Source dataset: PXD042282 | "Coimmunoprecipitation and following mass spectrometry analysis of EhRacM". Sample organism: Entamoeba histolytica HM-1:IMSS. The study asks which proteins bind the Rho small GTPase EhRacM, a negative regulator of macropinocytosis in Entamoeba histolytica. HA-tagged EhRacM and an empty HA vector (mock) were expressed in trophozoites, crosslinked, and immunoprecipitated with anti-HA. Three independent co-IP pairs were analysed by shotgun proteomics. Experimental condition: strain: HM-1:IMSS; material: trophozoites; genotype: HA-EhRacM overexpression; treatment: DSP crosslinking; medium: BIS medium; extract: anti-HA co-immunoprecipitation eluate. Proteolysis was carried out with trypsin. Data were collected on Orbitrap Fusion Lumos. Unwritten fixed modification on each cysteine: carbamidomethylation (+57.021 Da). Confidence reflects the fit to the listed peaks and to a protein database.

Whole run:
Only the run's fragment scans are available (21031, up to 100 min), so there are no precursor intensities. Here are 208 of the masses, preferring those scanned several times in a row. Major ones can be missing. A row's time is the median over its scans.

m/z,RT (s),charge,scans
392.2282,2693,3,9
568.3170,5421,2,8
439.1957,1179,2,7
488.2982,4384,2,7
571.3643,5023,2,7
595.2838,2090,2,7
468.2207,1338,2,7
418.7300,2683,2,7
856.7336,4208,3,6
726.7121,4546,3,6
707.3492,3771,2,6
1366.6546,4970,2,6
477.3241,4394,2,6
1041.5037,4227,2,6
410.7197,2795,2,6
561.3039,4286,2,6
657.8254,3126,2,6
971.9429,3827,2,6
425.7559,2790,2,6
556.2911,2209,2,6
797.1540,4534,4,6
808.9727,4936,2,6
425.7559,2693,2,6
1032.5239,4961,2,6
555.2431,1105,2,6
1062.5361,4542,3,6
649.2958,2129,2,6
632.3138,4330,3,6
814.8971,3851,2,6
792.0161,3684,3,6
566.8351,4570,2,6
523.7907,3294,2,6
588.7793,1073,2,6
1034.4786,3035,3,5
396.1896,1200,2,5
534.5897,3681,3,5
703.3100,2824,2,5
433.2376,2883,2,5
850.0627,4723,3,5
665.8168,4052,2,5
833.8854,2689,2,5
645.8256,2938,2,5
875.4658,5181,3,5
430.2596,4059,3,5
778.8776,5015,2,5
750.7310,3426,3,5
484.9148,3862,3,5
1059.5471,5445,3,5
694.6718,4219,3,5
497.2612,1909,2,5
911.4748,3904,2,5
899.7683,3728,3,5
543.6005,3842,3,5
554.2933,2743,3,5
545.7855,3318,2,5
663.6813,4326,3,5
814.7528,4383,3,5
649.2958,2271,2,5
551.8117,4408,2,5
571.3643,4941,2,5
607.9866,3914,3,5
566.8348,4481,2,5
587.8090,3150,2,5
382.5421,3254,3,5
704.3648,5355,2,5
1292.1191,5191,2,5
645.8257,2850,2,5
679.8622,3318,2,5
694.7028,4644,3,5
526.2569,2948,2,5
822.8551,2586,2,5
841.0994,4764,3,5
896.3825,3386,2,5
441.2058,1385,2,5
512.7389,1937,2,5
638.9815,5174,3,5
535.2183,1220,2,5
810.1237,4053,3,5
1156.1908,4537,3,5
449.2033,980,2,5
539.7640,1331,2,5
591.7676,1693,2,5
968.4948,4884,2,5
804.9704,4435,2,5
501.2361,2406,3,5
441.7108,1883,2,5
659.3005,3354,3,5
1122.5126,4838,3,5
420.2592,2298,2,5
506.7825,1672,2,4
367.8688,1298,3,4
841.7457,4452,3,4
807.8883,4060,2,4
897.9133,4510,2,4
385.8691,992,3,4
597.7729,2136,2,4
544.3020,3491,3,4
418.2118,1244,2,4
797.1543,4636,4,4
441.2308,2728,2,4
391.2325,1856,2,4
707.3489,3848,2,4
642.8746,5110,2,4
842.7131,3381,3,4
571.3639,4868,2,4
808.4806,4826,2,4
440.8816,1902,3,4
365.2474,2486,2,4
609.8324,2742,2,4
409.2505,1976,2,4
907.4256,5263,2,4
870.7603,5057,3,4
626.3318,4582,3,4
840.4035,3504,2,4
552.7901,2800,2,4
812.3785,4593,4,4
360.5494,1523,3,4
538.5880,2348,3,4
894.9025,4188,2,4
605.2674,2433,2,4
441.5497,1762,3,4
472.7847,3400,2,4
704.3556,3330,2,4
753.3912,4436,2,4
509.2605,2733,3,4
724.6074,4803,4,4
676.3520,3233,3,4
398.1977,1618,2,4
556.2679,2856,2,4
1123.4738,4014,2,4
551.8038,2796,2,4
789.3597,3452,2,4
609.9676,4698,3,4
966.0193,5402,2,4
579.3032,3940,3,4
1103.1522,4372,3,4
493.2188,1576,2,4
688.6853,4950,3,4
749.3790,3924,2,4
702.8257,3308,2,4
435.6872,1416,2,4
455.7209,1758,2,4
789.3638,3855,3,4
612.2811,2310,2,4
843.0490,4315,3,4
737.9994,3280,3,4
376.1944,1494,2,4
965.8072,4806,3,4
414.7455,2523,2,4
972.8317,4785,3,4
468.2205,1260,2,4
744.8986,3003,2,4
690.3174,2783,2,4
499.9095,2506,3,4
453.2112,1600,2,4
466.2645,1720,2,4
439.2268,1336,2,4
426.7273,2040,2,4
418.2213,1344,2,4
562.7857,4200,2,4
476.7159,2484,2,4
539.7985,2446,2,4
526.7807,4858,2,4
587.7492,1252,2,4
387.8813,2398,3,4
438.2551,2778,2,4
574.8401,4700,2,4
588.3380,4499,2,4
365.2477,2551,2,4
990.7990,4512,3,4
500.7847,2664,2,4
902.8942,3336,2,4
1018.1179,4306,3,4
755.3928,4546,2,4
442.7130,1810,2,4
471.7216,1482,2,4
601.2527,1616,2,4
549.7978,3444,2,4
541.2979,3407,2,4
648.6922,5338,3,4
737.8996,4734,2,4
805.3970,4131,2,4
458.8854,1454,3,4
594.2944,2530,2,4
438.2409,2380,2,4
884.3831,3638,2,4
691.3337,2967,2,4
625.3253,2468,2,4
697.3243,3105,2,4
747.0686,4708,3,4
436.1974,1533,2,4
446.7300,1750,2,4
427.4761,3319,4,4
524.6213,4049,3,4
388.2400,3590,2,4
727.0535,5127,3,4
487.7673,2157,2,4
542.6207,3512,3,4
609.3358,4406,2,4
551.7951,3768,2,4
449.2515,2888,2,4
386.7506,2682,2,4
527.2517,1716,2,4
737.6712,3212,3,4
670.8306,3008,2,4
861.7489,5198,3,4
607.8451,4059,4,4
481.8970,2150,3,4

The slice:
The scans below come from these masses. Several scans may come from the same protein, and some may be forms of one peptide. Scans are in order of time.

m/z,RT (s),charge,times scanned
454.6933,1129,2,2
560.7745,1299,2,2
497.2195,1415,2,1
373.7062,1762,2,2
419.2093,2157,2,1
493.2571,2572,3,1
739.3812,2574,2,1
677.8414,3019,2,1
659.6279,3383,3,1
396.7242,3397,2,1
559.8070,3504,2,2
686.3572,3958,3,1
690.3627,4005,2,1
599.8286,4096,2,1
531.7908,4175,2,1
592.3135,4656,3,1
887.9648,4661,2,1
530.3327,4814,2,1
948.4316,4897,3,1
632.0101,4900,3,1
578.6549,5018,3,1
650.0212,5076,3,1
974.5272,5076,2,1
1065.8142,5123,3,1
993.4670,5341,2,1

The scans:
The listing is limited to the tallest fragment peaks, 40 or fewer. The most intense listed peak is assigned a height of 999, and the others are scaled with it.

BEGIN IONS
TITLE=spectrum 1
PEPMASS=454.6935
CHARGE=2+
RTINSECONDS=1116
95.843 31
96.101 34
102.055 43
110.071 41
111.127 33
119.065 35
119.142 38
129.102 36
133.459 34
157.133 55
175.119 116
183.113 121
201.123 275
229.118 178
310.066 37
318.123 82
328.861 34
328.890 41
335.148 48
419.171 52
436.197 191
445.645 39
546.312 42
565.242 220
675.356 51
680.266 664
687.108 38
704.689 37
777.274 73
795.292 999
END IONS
Likeliest peptide: LDDETCR
Confidence: 98%
Not ruled out: none in contention
Annotation: 795.292 (y6) | 680.266 (y5) | 201.123 (a2) | 565.242 (y4) | 436.197 (y3) | 229.118 (b2) | 175.119 (y1) | 318.123 (y2-NH3) | 419.171 (y3-NH3) | 335.148 (y2) | 102.055 (immonium E)

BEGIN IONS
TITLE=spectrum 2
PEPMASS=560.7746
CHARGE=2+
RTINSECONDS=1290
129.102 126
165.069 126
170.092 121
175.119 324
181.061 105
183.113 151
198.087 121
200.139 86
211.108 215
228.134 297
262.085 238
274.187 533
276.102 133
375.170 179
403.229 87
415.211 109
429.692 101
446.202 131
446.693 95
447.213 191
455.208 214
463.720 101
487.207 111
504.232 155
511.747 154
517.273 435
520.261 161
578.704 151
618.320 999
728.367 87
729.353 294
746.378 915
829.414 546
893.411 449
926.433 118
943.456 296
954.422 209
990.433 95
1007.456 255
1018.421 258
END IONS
Likeliest peptide: INM[+15.9949]QTNEVR
Confidence: 99%
Not ruled out: none in contention
Annotation: 618.320 (y5) | 746.378 (y6) | 829.414 (y7-CH4SO) | 274.187 (y2) | 893.411 (y7) | 517.273 (y4) | 175.119 (y1) | 228.134 (b2) | 943.456 (y8-CH4SO) | 729.353 (y6-NH3) | 1007.456 (y8) | 262.085 (int NM[+15.9949]) | 211.108 (b2-NH3) | 447.213 (y7^2) | 375.170 (b3) | 504.232 (y8^2) | 276.102 (int M[+15.9949]Q) | 415.211 (y7-CH4SO^2) | 990.433 (y8-NH3) | 728.367 (y6-H2O) | 403.229 (y3) | 200.139 (a2)

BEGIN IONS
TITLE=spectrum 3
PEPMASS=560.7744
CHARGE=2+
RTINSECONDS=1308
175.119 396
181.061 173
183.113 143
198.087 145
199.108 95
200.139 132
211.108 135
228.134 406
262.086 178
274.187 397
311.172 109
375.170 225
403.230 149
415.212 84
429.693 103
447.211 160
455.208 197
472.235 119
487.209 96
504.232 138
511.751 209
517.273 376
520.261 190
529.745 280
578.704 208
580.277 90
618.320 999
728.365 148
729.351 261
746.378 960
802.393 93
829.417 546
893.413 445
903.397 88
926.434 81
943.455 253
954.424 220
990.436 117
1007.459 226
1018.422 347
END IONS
Same precursor as scan 2 and at about the same time. Recurring here: scan 2's y3, y4, y5, y6, y7, y7^2, y8 and y8^2.
Likeliest peptide: INM[+15.9949]QTNEVR
Confidence: 99%
Not ruled out: none in contention
Annotation: 618.320 (y5) | 746.378 (y6) | 829.417 (y7-CH4SO) | 893.413 (y7) | 228.134 (b2) | 274.187 (y2) | 175.119 (y1) | 517.273 (y4) | 729.351 (y6-NH3) | 943.455 (y8-CH4SO) | 1007.459 (y8) | 375.170 (b3) | 262.086 (int NM[+15.9949]) | 447.211 (y7^2) | 403.230 (y3) | 728.365 (y6-H2O) | 504.232 (y8^2) | 211.108 (b2-NH3) | 200.139 (a2) | 472.235 (y8-CH4SO^2) | 990.436 (y8-NH3) | 311.172 (b3-CH4SO) | 415.212 (y7-CH4SO^2)

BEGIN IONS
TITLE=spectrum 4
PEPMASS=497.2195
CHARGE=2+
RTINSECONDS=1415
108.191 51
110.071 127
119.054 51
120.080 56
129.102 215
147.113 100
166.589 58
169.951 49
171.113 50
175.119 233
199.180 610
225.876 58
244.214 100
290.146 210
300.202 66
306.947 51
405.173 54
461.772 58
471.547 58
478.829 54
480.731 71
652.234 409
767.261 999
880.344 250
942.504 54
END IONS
Likeliest peptide: IIDSCDDR
Confidence: 99%
Not ruled out: none in contention
Annotation: 767.261 (y6) | 199.180 (a2) | 652.234 (y5) | 880.344 (y7) | 175.119 (y1) | 290.146 (y2) | 405.173 (y3)

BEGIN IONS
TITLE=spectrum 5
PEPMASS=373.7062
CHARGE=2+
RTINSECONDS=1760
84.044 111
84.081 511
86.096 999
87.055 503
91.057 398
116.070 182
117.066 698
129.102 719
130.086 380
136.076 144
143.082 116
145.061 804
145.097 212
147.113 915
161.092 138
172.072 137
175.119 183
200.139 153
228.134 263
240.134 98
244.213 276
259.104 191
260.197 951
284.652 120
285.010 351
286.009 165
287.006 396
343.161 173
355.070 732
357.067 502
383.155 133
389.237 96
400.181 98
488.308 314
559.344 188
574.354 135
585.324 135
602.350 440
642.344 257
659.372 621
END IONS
Likeliest peptide: SGNLDLK
Confidence: 99%
Not ruled out: none in contention
Annotation: 86.096 (immonium L/I) | 260.197 (y2) | 147.113 (y1) | 145.061 (b2) | 129.102 (y1-H2O) | 117.066 (a2) | 659.372 (y6) | 84.081 (immonium K-NH3) | 87.055 (immonium N) | 602.350 (y5) | 130.086 (y1-NH3) | 488.308 (y4) | 228.134 (int NL) | 642.344 (y6-NH3) | 259.104 (b3) | 343.161 (int NLD) | 200.139 (int NL-CO) | 172.072 (int GN) | 585.324 (y5-NH3) | 400.181 (int GNLD)

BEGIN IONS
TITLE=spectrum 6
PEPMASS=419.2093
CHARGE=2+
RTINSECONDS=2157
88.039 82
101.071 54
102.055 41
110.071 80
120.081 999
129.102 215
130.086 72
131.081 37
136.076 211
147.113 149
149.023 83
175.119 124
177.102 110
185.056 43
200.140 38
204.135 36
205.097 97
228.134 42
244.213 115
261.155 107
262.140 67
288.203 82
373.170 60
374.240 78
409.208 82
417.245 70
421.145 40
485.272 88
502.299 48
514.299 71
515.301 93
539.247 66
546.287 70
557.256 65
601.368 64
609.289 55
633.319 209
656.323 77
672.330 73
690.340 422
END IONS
Likeliest peptide: FGSEELR
Confidence: 99%
Not ruled out: none in contention
Annotation: 120.081 (immonium F) | 690.340 (y6) | 633.319 (y5) | 175.119 (y1) | 177.102 (a2) | 205.097 (b2) | 288.203 (y2) | 672.330 (y6-H2O) | 546.287 (y4) | 417.245 (y3) | 102.055 (immonium E)
Likely co-fragmented peptide: KEDPSVVQLGGK, charge 3, m/z 419.57; its peaks: 147.113 (y1) | 204.135 (y2) | 261.155 (y3) | 373.170 (b3) | 374.240 (y4) | 502.299 (y5) | 557.256 (b5) | 601.368 (y6) | 656.323 (b6)

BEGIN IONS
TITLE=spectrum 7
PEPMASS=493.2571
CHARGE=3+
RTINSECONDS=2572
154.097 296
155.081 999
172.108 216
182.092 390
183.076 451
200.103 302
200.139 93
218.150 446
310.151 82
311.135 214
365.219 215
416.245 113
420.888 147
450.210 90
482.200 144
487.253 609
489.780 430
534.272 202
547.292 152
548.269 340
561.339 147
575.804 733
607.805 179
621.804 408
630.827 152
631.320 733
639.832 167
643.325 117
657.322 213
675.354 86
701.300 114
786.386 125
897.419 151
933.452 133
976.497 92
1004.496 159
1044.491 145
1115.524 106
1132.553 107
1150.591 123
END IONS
Likeliest peptide: QAQGDFNRPVFAK
Confidence: 99%
Not ruled out: none in contention
Annotation: 575.804 (y10^2) | 631.320 (y11-NH3^2) | 487.253 (prec-H2O^3) | 183.076 (b2-NH3) | 218.150 (y2) | 489.780 (y8^2) | 621.804 (b11-H2O^2) | 182.092 (b2-H2O) | 548.269 (b10-H2O^2) | 200.103 (b2) | 172.108 (a2) | 365.219 (y3) | 311.135 (b3-NH3) | 657.322 (b12-H2O^2) | 639.832 (y11^2) | 547.292 (y9^2) | 630.827 (y11-H2O^2) | 561.339 (y5) | 482.200 (b5-H2O) | 1150.591 (y10) | 416.245 (y7^2) | 200.139 (y2-H2O) | 450.210 (b8-H2O^2) | 675.354 (y12^2) | 310.151 (b3-H2O)

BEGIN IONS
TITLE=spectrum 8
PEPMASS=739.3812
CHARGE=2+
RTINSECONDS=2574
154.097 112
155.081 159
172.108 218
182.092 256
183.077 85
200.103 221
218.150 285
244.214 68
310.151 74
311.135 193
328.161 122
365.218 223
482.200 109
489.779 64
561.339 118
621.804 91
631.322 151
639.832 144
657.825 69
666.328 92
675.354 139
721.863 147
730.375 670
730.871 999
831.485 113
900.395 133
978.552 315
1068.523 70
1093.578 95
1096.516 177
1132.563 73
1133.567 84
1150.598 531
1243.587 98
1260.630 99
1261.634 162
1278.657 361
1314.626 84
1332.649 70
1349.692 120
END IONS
The same neutral mass as scan 7, in a different charge state and at about the same time. The peaks in common include that scan's b2, y2, y3, y5, y8^2, y10, y11^2 and y12^2.
Likeliest peptide: QAQGDFNRPVFAK
Confidence: 99%
Not ruled out: none in contention
Annotation: 730.871 (prec-NH3^2) | 730.375 (prec-H2O^2) | 1150.598 (y10) | 1278.657 (y11) | 978.552 (y8) | 218.150 (y2) | 182.092 (b2-H2O) | 365.218 (y3) | 200.103 (b2) | 172.108 (a2) | 311.135 (b3-NH3) | 1096.516 (b10-NH3) | 1261.634 (y11-NH3) | 631.322 (y11-NH3^2) | 639.832 (y11^2) | 675.354 (y12^2) | 900.395 (b8-NH3) | 328.161 (b3) | 1349.692 (y12) | 561.339 (y5) | 831.485 (y7) | 482.200 (b5-H2O) | 1243.587 (b11-NH3) | 1093.578 (y9) | 666.328 (b12^2) | 621.804 (b11-H2O^2) | 183.077 (b2-NH3) | 1133.567 (y10-NH3) | 1314.626 (b12-NH3) | 310.151 (b3-H2O) | 489.779 (y8^2)

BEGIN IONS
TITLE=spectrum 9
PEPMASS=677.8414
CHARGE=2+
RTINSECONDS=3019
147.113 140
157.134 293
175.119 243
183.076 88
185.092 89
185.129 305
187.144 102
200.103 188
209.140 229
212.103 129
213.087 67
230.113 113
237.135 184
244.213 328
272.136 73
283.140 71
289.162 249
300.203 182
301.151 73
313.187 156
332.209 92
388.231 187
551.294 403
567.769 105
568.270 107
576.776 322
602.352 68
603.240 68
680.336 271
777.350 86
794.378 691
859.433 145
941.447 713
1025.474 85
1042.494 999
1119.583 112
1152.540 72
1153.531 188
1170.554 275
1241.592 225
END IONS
Likeliest peptide: IAQTFNEYVNR
Confidence: 99%
Not ruled out: none in contention
Annotation: 1042.494 (y8) | 941.447 (y7) | 794.378 (y6) | 551.294 (y4) | 576.776 (y9-H2O^2) | 185.129 (b2) | 157.134 (a2) | 1170.554 (y9) | 680.336 (y5) | 289.162 (y2) | 175.119 (y1) | 1241.592 (y10) | 1153.531 (y9-NH3) | 200.103 (int AQ) | 388.231 (y3) | 313.187 (b3) | 212.103 (int QT-H2O) | 230.113 (int QT) | 777.350 (y6-NH3) | 1025.474 (y8-NH3) | 301.151 (int AQT) | 272.136 (y2-NH3) | 1152.540 (y9-H2O) | 283.140 (int AQT-H2O)

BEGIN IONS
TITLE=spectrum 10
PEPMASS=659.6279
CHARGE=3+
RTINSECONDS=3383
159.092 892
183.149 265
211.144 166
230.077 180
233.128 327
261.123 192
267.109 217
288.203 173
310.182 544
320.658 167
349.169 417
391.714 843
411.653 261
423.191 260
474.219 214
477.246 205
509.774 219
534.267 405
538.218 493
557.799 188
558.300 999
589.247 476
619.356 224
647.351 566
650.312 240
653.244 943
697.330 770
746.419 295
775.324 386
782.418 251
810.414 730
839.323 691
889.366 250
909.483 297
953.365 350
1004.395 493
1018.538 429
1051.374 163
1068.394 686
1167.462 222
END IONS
Likeliest peptide: NSWGTSWGM[+15.9949]DGYILMSR
Confidence: 60%
Not ruled out: none in contention
Annotation: 159.092 (immonium W) | 391.714 (y6^2) | 310.182 (y5^2) | 782.418 (y6) | 619.356 (y5)
Likely co-fragmented peptide: YPIEHGIVNNWDDM[+15.9949]EK, charge 3, m/z 659.30; its peaks: 261.123 (b2) | 423.191 (y3) | 538.218 (y4) | 653.244 (y5) | 697.330 (b6) | 810.414 (b7) | 839.323 (y6) | 909.483 (b8) | 953.365 (y7)

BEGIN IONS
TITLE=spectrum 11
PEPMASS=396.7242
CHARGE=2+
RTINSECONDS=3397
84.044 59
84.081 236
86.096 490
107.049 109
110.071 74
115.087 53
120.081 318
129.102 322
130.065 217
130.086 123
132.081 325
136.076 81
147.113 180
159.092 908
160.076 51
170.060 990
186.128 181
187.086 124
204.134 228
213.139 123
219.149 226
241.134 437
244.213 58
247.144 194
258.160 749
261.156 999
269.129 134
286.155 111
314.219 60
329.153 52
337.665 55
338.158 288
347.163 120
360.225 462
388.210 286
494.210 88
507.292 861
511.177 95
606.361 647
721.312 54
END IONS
Likeliest peptide: WVFVGGK
Confidence: 99%
Not ruled out: none in contention
Annotation: 261.156 (y3) | 159.092 (immonium W) | 507.292 (y5) | 258.160 (a2) | 606.361 (y6) | 360.225 (y4) | 129.102 (y1-H2O) | 120.081 (immonium F) | 388.210 (prec-NH3^2) | 84.081 (immonium K-NH3) | 204.134 (y2) | 219.149 (int VF-CO) | 247.144 (int VF) | 147.113 (y1) | 130.086 (y1-NH3) | 286.155 (b2)

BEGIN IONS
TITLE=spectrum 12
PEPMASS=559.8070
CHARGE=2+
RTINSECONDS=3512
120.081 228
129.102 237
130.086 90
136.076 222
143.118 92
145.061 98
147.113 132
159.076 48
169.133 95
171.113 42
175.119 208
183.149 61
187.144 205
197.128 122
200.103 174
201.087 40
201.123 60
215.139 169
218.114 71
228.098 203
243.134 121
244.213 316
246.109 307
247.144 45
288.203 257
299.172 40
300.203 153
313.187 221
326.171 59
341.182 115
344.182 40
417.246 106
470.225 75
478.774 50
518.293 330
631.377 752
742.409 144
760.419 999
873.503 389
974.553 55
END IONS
Likeliest peptide: SGTLELTELR
Confidence: 99%
Not ruled out: none in contention
Annotation: 760.419 (y6) | 631.377 (y5) | 873.503 (y7) | 518.293 (y4) | 246.109 (b3) | 288.203 (y2) | 175.119 (y1) | 187.144 (int TL-CO) | 228.098 (b3-H2O) | 215.139 (int TL) | 742.409 (y6-H2O) | 197.128 (int TL-H2O) | 243.134 (int LE) | 341.182 (b4-H2O) | 417.246 (y3) | 145.061 (b2) | 470.225 (b5-H2O) | 218.114 (a3) | 326.171 (int TLE-H2O) | 974.553 (y8) | 478.774 (y8-H2O^2) | 159.076 (int GT) | 344.182 (int TLE)

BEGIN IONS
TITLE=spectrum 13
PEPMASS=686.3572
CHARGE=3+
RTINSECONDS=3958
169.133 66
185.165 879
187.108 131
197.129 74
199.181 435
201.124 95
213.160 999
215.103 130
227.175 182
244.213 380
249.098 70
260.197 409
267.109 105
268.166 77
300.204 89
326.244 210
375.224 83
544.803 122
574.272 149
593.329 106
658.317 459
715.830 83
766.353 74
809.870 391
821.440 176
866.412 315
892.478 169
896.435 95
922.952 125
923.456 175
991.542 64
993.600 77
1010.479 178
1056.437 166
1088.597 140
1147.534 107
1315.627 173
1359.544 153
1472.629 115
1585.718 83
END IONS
Likeliest peptide: VLIISTDPAHNTSDAFDIK
Confidence: 99%
Not ruled out: none in contention
Annotation: 213.160 (b2) | 185.165 (a2) | 658.317 (y12^2) | 199.181 (int LI-CO) | 260.197 (y2) | 809.870 (y15^2) | 866.412 (y16^2) | 326.244 (b3) | 227.175 (int LI) | 1010.479 (y9) | 923.456 (y17^2 M+1) | 1315.627 (y12) | 574.272 (y10^2) | 922.952 (y17^2) | 1147.534 (y10) | 593.329 (y5) | 896.435 (y8) | 201.124 (int IS) | 375.224 (y3) | 715.830 (y13^2) | 766.353 (y14^2)

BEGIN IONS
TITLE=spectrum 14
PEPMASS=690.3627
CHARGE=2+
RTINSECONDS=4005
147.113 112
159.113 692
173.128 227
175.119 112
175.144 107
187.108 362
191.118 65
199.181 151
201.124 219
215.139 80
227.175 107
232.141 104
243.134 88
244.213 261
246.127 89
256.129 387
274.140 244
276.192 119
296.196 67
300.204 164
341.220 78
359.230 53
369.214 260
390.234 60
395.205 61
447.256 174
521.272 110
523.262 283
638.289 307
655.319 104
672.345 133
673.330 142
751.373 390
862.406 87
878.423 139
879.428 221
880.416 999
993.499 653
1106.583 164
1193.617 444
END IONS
Likeliest peptide: SVSLIELDQYGR
Confidence: 99%
Not ruled out: none in contention
Annotation: 880.416 (y7) | 159.113 (a2) | 993.499 (y8) | 1193.617 (y10) | 751.373 (y6) | 256.129 (b3-H2O) | 187.108 (b2) | 638.289 (y5) | 523.262 (y4) | 369.214 (b4-H2O) | 274.140 (b3) | 173.128 (int SL-CO) | 201.124 (int SL) | 1106.583 (y9) | 199.181 (int LI-CO) | 175.119 (y1) | 227.175 (int LI) | 232.141 (y2) | 243.134 (int IE) | 862.406 (y7-H2O) | 215.139 (int IE-CO) | 395.205 (y3)

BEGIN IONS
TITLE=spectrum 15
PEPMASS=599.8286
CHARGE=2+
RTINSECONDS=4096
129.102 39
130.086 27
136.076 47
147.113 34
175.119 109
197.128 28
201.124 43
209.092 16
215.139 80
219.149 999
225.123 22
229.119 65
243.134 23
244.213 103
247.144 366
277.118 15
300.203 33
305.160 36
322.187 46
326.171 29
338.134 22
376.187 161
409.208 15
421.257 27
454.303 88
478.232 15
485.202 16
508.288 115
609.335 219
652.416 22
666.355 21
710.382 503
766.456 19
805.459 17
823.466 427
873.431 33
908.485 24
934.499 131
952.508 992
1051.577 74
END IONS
Likeliest peptide: FVELTTSVFR
Confidence: 99%
Not ruled out: none in contention
Annotation: 219.149 (a2) | 952.508 (y8) | 710.382 (y6) | 823.466 (y7) | 247.144 (b2) | 609.335 (y5) | 376.187 (b3) | 934.499 (y8-H2O) | 508.288 (y4) | 175.119 (y1) | 215.139 (int LT) | 1051.577 (y9) | 229.119 (int VE) | 322.187 (y2) | 201.124 (int VE-CO) | 305.160 (y2-NH3) | 197.128 (int LT-H2O) | 421.257 (y3) | 243.134 (int EL) | 225.123 (int EL-H2O) | 805.459 (y7-H2O)

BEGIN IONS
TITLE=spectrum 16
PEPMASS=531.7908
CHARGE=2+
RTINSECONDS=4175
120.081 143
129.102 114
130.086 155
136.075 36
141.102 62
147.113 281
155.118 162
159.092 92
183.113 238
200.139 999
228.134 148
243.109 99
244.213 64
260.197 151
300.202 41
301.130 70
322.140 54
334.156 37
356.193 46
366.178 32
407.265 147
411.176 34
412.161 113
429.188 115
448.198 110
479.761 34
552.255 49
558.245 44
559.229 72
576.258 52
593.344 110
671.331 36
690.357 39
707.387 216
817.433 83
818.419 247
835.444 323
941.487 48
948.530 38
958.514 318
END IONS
Likeliest peptide: NLQNWFIK
Confidence: 99%
Not ruled out: none in contention
Annotation: 200.139 (a2) | 835.444 (y6) | 147.113 (y1) | 818.419 (y6-NH3) | 707.387 (y5) | 130.086 (y1-NH3) | 260.197 (y2) | 228.134 (b2) | 407.265 (y3) | 120.081 (immonium F) | 429.188 (int QNW) | 129.102 (y1-H2O) | 448.198 (int NWF) | 593.344 (y4) | 243.109 (int QN) | 159.092 (immonium W) | 301.130 (int NW) | 576.258 (int QNWF) | 356.193 (b3) | 690.357 (y5-NH3) | 948.530 (y7) | 334.156 (int WF)

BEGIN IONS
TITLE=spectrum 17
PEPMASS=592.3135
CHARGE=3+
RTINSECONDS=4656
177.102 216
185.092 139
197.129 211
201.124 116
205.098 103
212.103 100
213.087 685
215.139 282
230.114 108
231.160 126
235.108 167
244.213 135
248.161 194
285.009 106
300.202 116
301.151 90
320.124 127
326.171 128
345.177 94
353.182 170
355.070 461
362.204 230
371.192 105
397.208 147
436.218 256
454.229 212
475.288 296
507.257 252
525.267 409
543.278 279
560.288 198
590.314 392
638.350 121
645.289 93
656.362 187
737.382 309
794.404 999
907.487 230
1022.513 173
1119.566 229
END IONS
Likeliest peptide: EIQTALPDLGFDLNTK
Confidence: 99%
Not ruled out: none in contention
Annotation: 794.404 (y7) | 213.087 (int PD) | 525.267 (b5-H2O) | 590.314 (y5) | 737.382 (y6) | 475.288 (y4) | 215.139 (a2) | 543.278 (b5) | 907.487 (y8) | 362.204 (y3) | 1119.566 (y10) | 177.102 (int GF-CO) | 454.229 (b4-H2O) | 560.288 (y10^2) | 248.161 (y2) | 656.362 (b6) | 1022.513 (y9) | 353.182 (b3-H2O) | 397.208 (int ALPD) | 185.092 (int PD-CO) | 326.171 (int LPD) | 320.124 (int GFD) | 638.350 (b6-H2O) | 230.114 (int QT) | 371.192 (b3) | 205.098 (int GF) | 212.103 (int QT-H2O) | 345.177 (y3-NH3) | 645.289 (int PDLGFD) | 301.151 (int QTA)

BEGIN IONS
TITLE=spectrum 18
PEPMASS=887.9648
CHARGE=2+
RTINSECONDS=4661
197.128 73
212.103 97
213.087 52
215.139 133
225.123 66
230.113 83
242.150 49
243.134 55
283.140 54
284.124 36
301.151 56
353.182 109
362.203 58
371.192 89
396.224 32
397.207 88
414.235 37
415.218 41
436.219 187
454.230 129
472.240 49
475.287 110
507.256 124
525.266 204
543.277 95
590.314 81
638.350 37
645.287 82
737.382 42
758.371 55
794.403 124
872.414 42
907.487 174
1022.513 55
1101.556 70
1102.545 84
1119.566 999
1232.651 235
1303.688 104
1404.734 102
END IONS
Same neutral mass as scan 17, at another charge and at about the same time. Shared peaks include that scan's y3, y4, y5, y6, y7, y8, y9 and y10.
Likeliest peptide: EIQTALPDLGFDLNTK
Confidence: 99%
Not ruled out: none in contention
Annotation: 1119.566 (y10) | 1232.651 (y11) | 525.266 (b5-H2O) | 907.487 (y8) | 215.139 (a2) | 454.230 (b4-H2O) | 794.403 (y7) | 475.287 (y4) | 353.182 (b3-H2O) | 1303.688 (y12) | 1404.734 (y13) | 212.103 (int QT-H2O) | 543.277 (b5) | 371.192 (b3) | 397.207 (int ALPD) | 1102.545 (y10-NH3) | 230.113 (int QT) | 645.287 (int PDLGFD) | 590.314 (y5) | 1101.556 (y10-H2O) | 225.123 (b2-H2O) | 362.203 (y3) | 301.151 (int QTA) | 1022.513 (y9) | 243.134 (b2) | 283.140 (int QTA-H2O) | 213.087 (int PD) | 242.150 (int IQ) | 472.240 (b4) | 737.382 (y6) | 638.350 (b6-H2O) | 414.235 (int IQTA)

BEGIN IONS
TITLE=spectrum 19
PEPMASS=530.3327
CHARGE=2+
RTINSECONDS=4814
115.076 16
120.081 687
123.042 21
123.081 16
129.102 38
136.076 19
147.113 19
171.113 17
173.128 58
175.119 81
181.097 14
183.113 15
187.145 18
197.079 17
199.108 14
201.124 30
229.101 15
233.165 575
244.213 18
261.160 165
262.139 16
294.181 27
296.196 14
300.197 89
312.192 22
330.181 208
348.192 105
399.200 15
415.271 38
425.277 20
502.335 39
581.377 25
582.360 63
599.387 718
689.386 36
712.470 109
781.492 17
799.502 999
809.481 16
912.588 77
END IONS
Likeliest peptide: FLSLPTLLR
Confidence: 99%
Not ruled out: none in contention
Annotation: 799.502 (y7) | 599.387 (y5) | 120.081 (immonium F) | 233.165 (a2) | 330.181 (b3-H2O) | 261.160 (b2) | 712.470 (y6) | 348.192 (b3) | 300.197 (y5^2) | 175.119 (y1) | 912.588 (y8) | 582.360 (y5-NH3) | 173.128 (int LS-CO) | 502.335 (y4) | 201.124 (int LS) | 294.181 (int LPT-H2O) | 581.377 (y5-H2O) | 312.192 (int LPT) | 425.277 (int LPTL) | 781.492 (y7-H2O) | 171.113 (int PT-CO) | 183.113 (int LS-H2O) | 181.097 (int PT-H2O) | 199.108 (int PT)

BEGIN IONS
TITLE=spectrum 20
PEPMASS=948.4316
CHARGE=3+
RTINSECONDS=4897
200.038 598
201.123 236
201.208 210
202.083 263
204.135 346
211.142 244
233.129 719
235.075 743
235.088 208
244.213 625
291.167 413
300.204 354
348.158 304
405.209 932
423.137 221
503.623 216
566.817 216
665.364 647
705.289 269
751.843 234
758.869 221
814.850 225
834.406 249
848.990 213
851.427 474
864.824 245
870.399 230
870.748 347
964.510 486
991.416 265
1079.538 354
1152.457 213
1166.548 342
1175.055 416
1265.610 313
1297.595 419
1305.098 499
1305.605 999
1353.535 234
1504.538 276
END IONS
Likeliest peptide: SM[+15.9949]PYSNQDLFQHNWDIADFINSGK
Confidence: 90%
Not ruled out: none in contention
Annotation: 1305.605 (y22^2 M+1) | 405.209 (y4) | 235.075 (b2) | 665.364 (y6) | 1305.098 (y22^2) | 964.510 (y9) | 851.427 (y8) | 1175.055 (y20^2) | 291.167 (y3) | 1079.538 (y10) | 204.135 (y2) | 1265.610 (y11) | 348.158 (int PYS) | 705.289 (int PYSNQD) | 202.083 (int SN) | 834.406 (y8-NH3) | 758.869 (y13^2)

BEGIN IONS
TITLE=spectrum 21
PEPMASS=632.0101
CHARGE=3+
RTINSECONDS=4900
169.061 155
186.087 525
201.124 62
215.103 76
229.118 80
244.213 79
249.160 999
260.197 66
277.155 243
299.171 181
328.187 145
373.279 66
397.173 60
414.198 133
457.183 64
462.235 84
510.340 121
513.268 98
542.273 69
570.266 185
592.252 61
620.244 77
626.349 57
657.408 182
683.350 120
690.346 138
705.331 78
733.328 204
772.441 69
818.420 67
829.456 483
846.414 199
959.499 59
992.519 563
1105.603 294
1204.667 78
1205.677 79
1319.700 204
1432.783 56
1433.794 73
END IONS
Likeliest peptide: YLGQIDVLYGDFHLIK
Confidence: 99%
Not ruled out: none in contention
Annotation: 249.160 (a2) | 992.519 (y8) | 186.087 (int GQ) | 829.456 (y7) | 1105.603 (y9) | 277.155 (b2) | 1319.700 (y11) | 657.408 (y5) | 299.171 (int LGQ) | 328.187 (int IDV) | 690.346 (b6) | 414.198 (int GQID) | 510.340 (y4) | 462.235 (b4) | 229.118 (int ID) | 1205.677 (y10 M+1) | 1204.667 (y10) | 215.103 (int DV) | 1433.794 (y12 M+1) | 772.441 (y6) | 373.279 (y3) | 260.197 (y2) | 457.183 (int GDFH) | 201.124 (int ID-CO) | 1432.783 (y12)

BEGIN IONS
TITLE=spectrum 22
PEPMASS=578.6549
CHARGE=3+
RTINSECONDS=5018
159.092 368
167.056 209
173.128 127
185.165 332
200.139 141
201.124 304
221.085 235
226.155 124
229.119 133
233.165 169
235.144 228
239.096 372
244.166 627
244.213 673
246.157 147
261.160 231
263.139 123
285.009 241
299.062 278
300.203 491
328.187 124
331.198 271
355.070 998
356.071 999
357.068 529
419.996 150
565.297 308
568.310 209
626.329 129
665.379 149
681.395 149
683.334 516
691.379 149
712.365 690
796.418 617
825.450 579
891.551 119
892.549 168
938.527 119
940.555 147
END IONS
Likeliest peptide: DLKPDNLLLFSFSPK
Confidence: 99%
Not ruled out: none in contention
Annotation: 712.365 (y6) | 244.166 (y2) | 796.418 (b7) | 825.450 (y7) | 683.334 (b6) | 565.297 (y5) | 201.124 (a2) | 331.198 (y3) | 229.119 (b2) | 226.155 (y2-H2O) | 938.527 (y8)

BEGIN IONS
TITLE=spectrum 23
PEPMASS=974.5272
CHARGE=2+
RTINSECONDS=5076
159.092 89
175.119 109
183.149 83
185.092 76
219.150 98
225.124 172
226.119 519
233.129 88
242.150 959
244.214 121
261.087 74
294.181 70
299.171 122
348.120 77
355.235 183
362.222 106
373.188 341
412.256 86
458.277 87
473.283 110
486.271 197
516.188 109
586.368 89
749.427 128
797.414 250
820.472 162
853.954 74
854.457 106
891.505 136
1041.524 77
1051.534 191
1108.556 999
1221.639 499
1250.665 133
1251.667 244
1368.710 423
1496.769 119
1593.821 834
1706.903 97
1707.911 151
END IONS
Likeliest peptide: IQLPQFIGCAAYLGQIR
Confidence: 99%
Not ruled out: none in contention
Annotation: 1108.556 (y10) | 242.150 (b2) | 1593.821 (y14) | 226.119 (int PQ) | 1221.639 (y11) | 1368.710 (y12) | 373.188 (int PQF) | 797.414 (y14^2) | 486.271 (int LPQF) | 1051.534 (y9) | 355.235 (b3) | 225.124 (b2-NH3) | 820.472 (y7) | 1707.911 (y15 M+1) | 891.505 (y8) | 749.427 (y6) | 299.171 (int LGQ) | 1496.769 (y13) | 473.283 (y4) | 175.119 (y1) | 854.457 (y15^2 M+1) | 1706.903 (y15) | 586.368 (y5) | 412.256 (int LGQI) | 853.954 (y15^2)

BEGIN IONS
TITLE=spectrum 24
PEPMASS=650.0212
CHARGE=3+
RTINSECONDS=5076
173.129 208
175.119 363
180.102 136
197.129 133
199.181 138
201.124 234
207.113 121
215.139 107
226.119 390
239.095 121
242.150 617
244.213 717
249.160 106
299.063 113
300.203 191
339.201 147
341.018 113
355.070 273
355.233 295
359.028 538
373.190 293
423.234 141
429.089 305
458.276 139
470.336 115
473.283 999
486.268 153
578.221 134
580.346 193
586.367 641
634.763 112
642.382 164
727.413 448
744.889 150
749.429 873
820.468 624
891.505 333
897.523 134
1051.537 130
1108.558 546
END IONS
The same neutral mass as scan 23, in a different charge state and at about the same time. Recurring here: that scan's y1, y4, y5, y6, y7, y8, y9 and y10.
Likeliest peptide: IQLPQFIGCAAYLGQIR
Confidence: 99%
Not ruled out: none in contention
Annotation: 473.283 (y4) | 749.429 (y6) | 586.367 (y5) | 820.468 (y7) | 242.150 (b2) | 1108.558 (y10) | 727.413 (b6) | 226.119 (int PQ) | 175.119 (y1) | 891.505 (y8) | 355.233 (b3) | 373.190 (int PQF) | 580.346 (b5) | 486.268 (int LPQF) | 339.201 (int QLP) | 897.523 (b8) | 1051.537 (y9)

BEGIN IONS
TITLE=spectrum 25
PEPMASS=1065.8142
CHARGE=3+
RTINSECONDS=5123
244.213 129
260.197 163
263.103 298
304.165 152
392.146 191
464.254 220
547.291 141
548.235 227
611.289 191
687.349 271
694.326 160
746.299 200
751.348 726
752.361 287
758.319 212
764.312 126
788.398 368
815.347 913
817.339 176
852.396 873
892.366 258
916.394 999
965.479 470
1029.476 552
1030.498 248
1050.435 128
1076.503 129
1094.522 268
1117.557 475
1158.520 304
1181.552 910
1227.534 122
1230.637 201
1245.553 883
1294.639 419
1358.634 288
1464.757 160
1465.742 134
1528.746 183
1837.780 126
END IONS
Likeliest peptide: GVFDESEQGTNQNGGFGLLSELTGMM[+31.9898]GM[+15.9949]LK
Confidence: 55%
Not ruled out: GVFDESEQGTNQNGGFGLLSELTGM[+31.9898]MGM[+15.9949]LK 30%
Localization is not certain.
Annotation (top candidate): 916.394 (y8) | 815.347 (y7) | 1181.552 (y11-CH4SO) | 1245.553 (y11) | 852.396 (y8-CH4SO) | 751.348 (y7-CH4SO) | 1029.476 (y9) | 965.479 (y9-CH4SO) | 1294.639 (y12-CH4SO) | 1158.520 (y10) | 263.103 (int FD) | 1358.634 (y12) | 1094.522 (y10-CH4SO) | 892.366 (b8) | 548.235 (b5) | 464.254 (y4) | 758.319 (y6) | 746.299 (b7-H2O) | 392.146 (int FDE) | 1528.746 (y14) | 260.197 (y2) | 694.326 (y6-CH4SO) | 304.165 (b3) | 1050.435 (b10) | 764.312 (b7) | 1227.534 (y11-H2O)

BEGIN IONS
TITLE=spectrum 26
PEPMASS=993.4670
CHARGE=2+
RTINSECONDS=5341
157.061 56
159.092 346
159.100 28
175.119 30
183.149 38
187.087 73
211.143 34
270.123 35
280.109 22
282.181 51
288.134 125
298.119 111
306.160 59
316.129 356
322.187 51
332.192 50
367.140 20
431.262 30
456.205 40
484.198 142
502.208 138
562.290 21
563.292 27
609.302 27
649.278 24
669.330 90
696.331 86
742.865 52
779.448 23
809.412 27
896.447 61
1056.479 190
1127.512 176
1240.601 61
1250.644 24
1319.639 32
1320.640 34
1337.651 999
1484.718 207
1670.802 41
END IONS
Likeliest peptide: EWWFPLACSISGTEFR
Confidence: 99%
Not ruled out: none in contention
Annotation: 1337.651 (y12) | 316.129 (b2) | 159.092 (immonium W) | 1484.718 (y13) | 1056.479 (y9) | 1127.512 (y10) | 484.198 (b3-H2O) | 502.208 (b3) | 288.134 (a2) | 298.119 (b2-H2O) | 669.330 (y12^2) | 696.331 (y6) | 896.447 (y8) | 1240.601 (y11) | 742.865 (y13^2) | 322.187 (y2) | 282.181 (int PLA) | 1670.802 (y14) | 183.149 (int PL-CO) | 1320.640 (y12-H2O M+1) | 211.143 (int PL) | 1319.639 (y12-H2O) | 175.119 (y1) | 609.302 (y5) | 809.412 (y7) | 649.278 (b4)

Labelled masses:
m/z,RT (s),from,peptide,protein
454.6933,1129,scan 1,LDDETCR,"Grainin, putative (B1N4A1)"
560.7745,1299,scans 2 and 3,INM[+15.9949]QTNEVR,EHI_177400
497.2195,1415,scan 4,IIDSCDDR,"Tyrosine kinase, putative (C4LVR6)"
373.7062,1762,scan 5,SGNLDLK,"Grainin, putative (B1N4A1)"
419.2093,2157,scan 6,FGSEELR,"Tyrosine kinase, putative (C4LVR6)"
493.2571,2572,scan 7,QAQGDFNRPVFAK,"Grainin, putative (B1N4A1)"
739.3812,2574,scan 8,QAQGDFNRPVFAK,"Grainin, putative (B1N4A1)"
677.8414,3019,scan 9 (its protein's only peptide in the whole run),IAQTFNEYVNR,V-type proton ATPase subunit F (C4LYD1) (rests on one peptide)
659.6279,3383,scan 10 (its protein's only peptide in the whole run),NSWGTSWGM[+15.9949]DGYILMSR (uncertain),"Cysteine proteinase, putative (C4LSI6), if the peptide is right (rests on one peptide)"
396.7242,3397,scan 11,WVFVGGK,EHI_177400
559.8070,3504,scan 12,SGTLELTELR,"Grainin, putative (B1N4A1)"
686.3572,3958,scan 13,VLIISTDPAHNTSDAFDIK,EHI_177400
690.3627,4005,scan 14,SVSLIELDQYGR,"Tyrosine kinase, putative (C4LVR6)"
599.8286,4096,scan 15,FVELTTSVFR,"Grainin, putative (B1N4A1)"
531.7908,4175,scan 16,NLQNWFIK,"Grainin, putative (B1N4A1)"
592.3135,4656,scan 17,EIQTALPDLGFDLNTK,"Grainin, putative (B1N4A1)"
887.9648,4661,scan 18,EIQTALPDLGFDLNTK,"Grainin, putative (B1N4A1)"
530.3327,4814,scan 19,FLSLPTLLR,EHI_177400
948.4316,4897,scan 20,SM[+15.9949]PYSNQDLFQHNWDIADFINSGK,"Tyrosine kinase, putative (C4LVR6)"
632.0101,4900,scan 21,YLGQIDVLYGDFHLIK,EHI_177400
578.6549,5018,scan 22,DLKPDNLLLFSFSPK,"Tyrosine kinase, putative (C4LVR6)"
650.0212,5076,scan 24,IQLPQFIGCAAYLGQIR,"Grainin, putative (B1N4A1)"
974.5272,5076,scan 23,IQLPQFIGCAAYLGQIR,"Grainin, putative (B1N4A1)"
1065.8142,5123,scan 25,GVFDESEQGTNQNGGFGLLSELTGMM[+31.9898]GM[+15.9949]LK (site uncertain),EHI_177400
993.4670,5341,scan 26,EWWFPLACSISGTEFR,"Grainin, putative (B1N4A1)"

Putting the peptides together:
- Scans 1, 5, 7, 8, 12, 15, 16, 17, 18, 23, 24 and 26: 9 peptides of Grainin, putative (EHI_120360, B1N4A1). These scans cover residues 31-54, 60-69, 79-85, 110-119, 126-148, 166-182 and 191-203 of its 215 residues.
- Scans 2, 3, 11, 13, 19, 21 and 25: 6 peptides of ATPase ASNA1 homolog (EHI_177400, C4LY44). These scans cover residues 20-26, 51-69, 96-125, 164-172 and 287-311 of its 327 residues.
- Scans 4, 6, 14, 20 and 22: 5 peptides of Tyrosine kinase, putative (EHI_186990, C4LVR6). These scans cover residues 191-202, 369-376, 460-466, 692-706 and 771-794 of its 892 residues.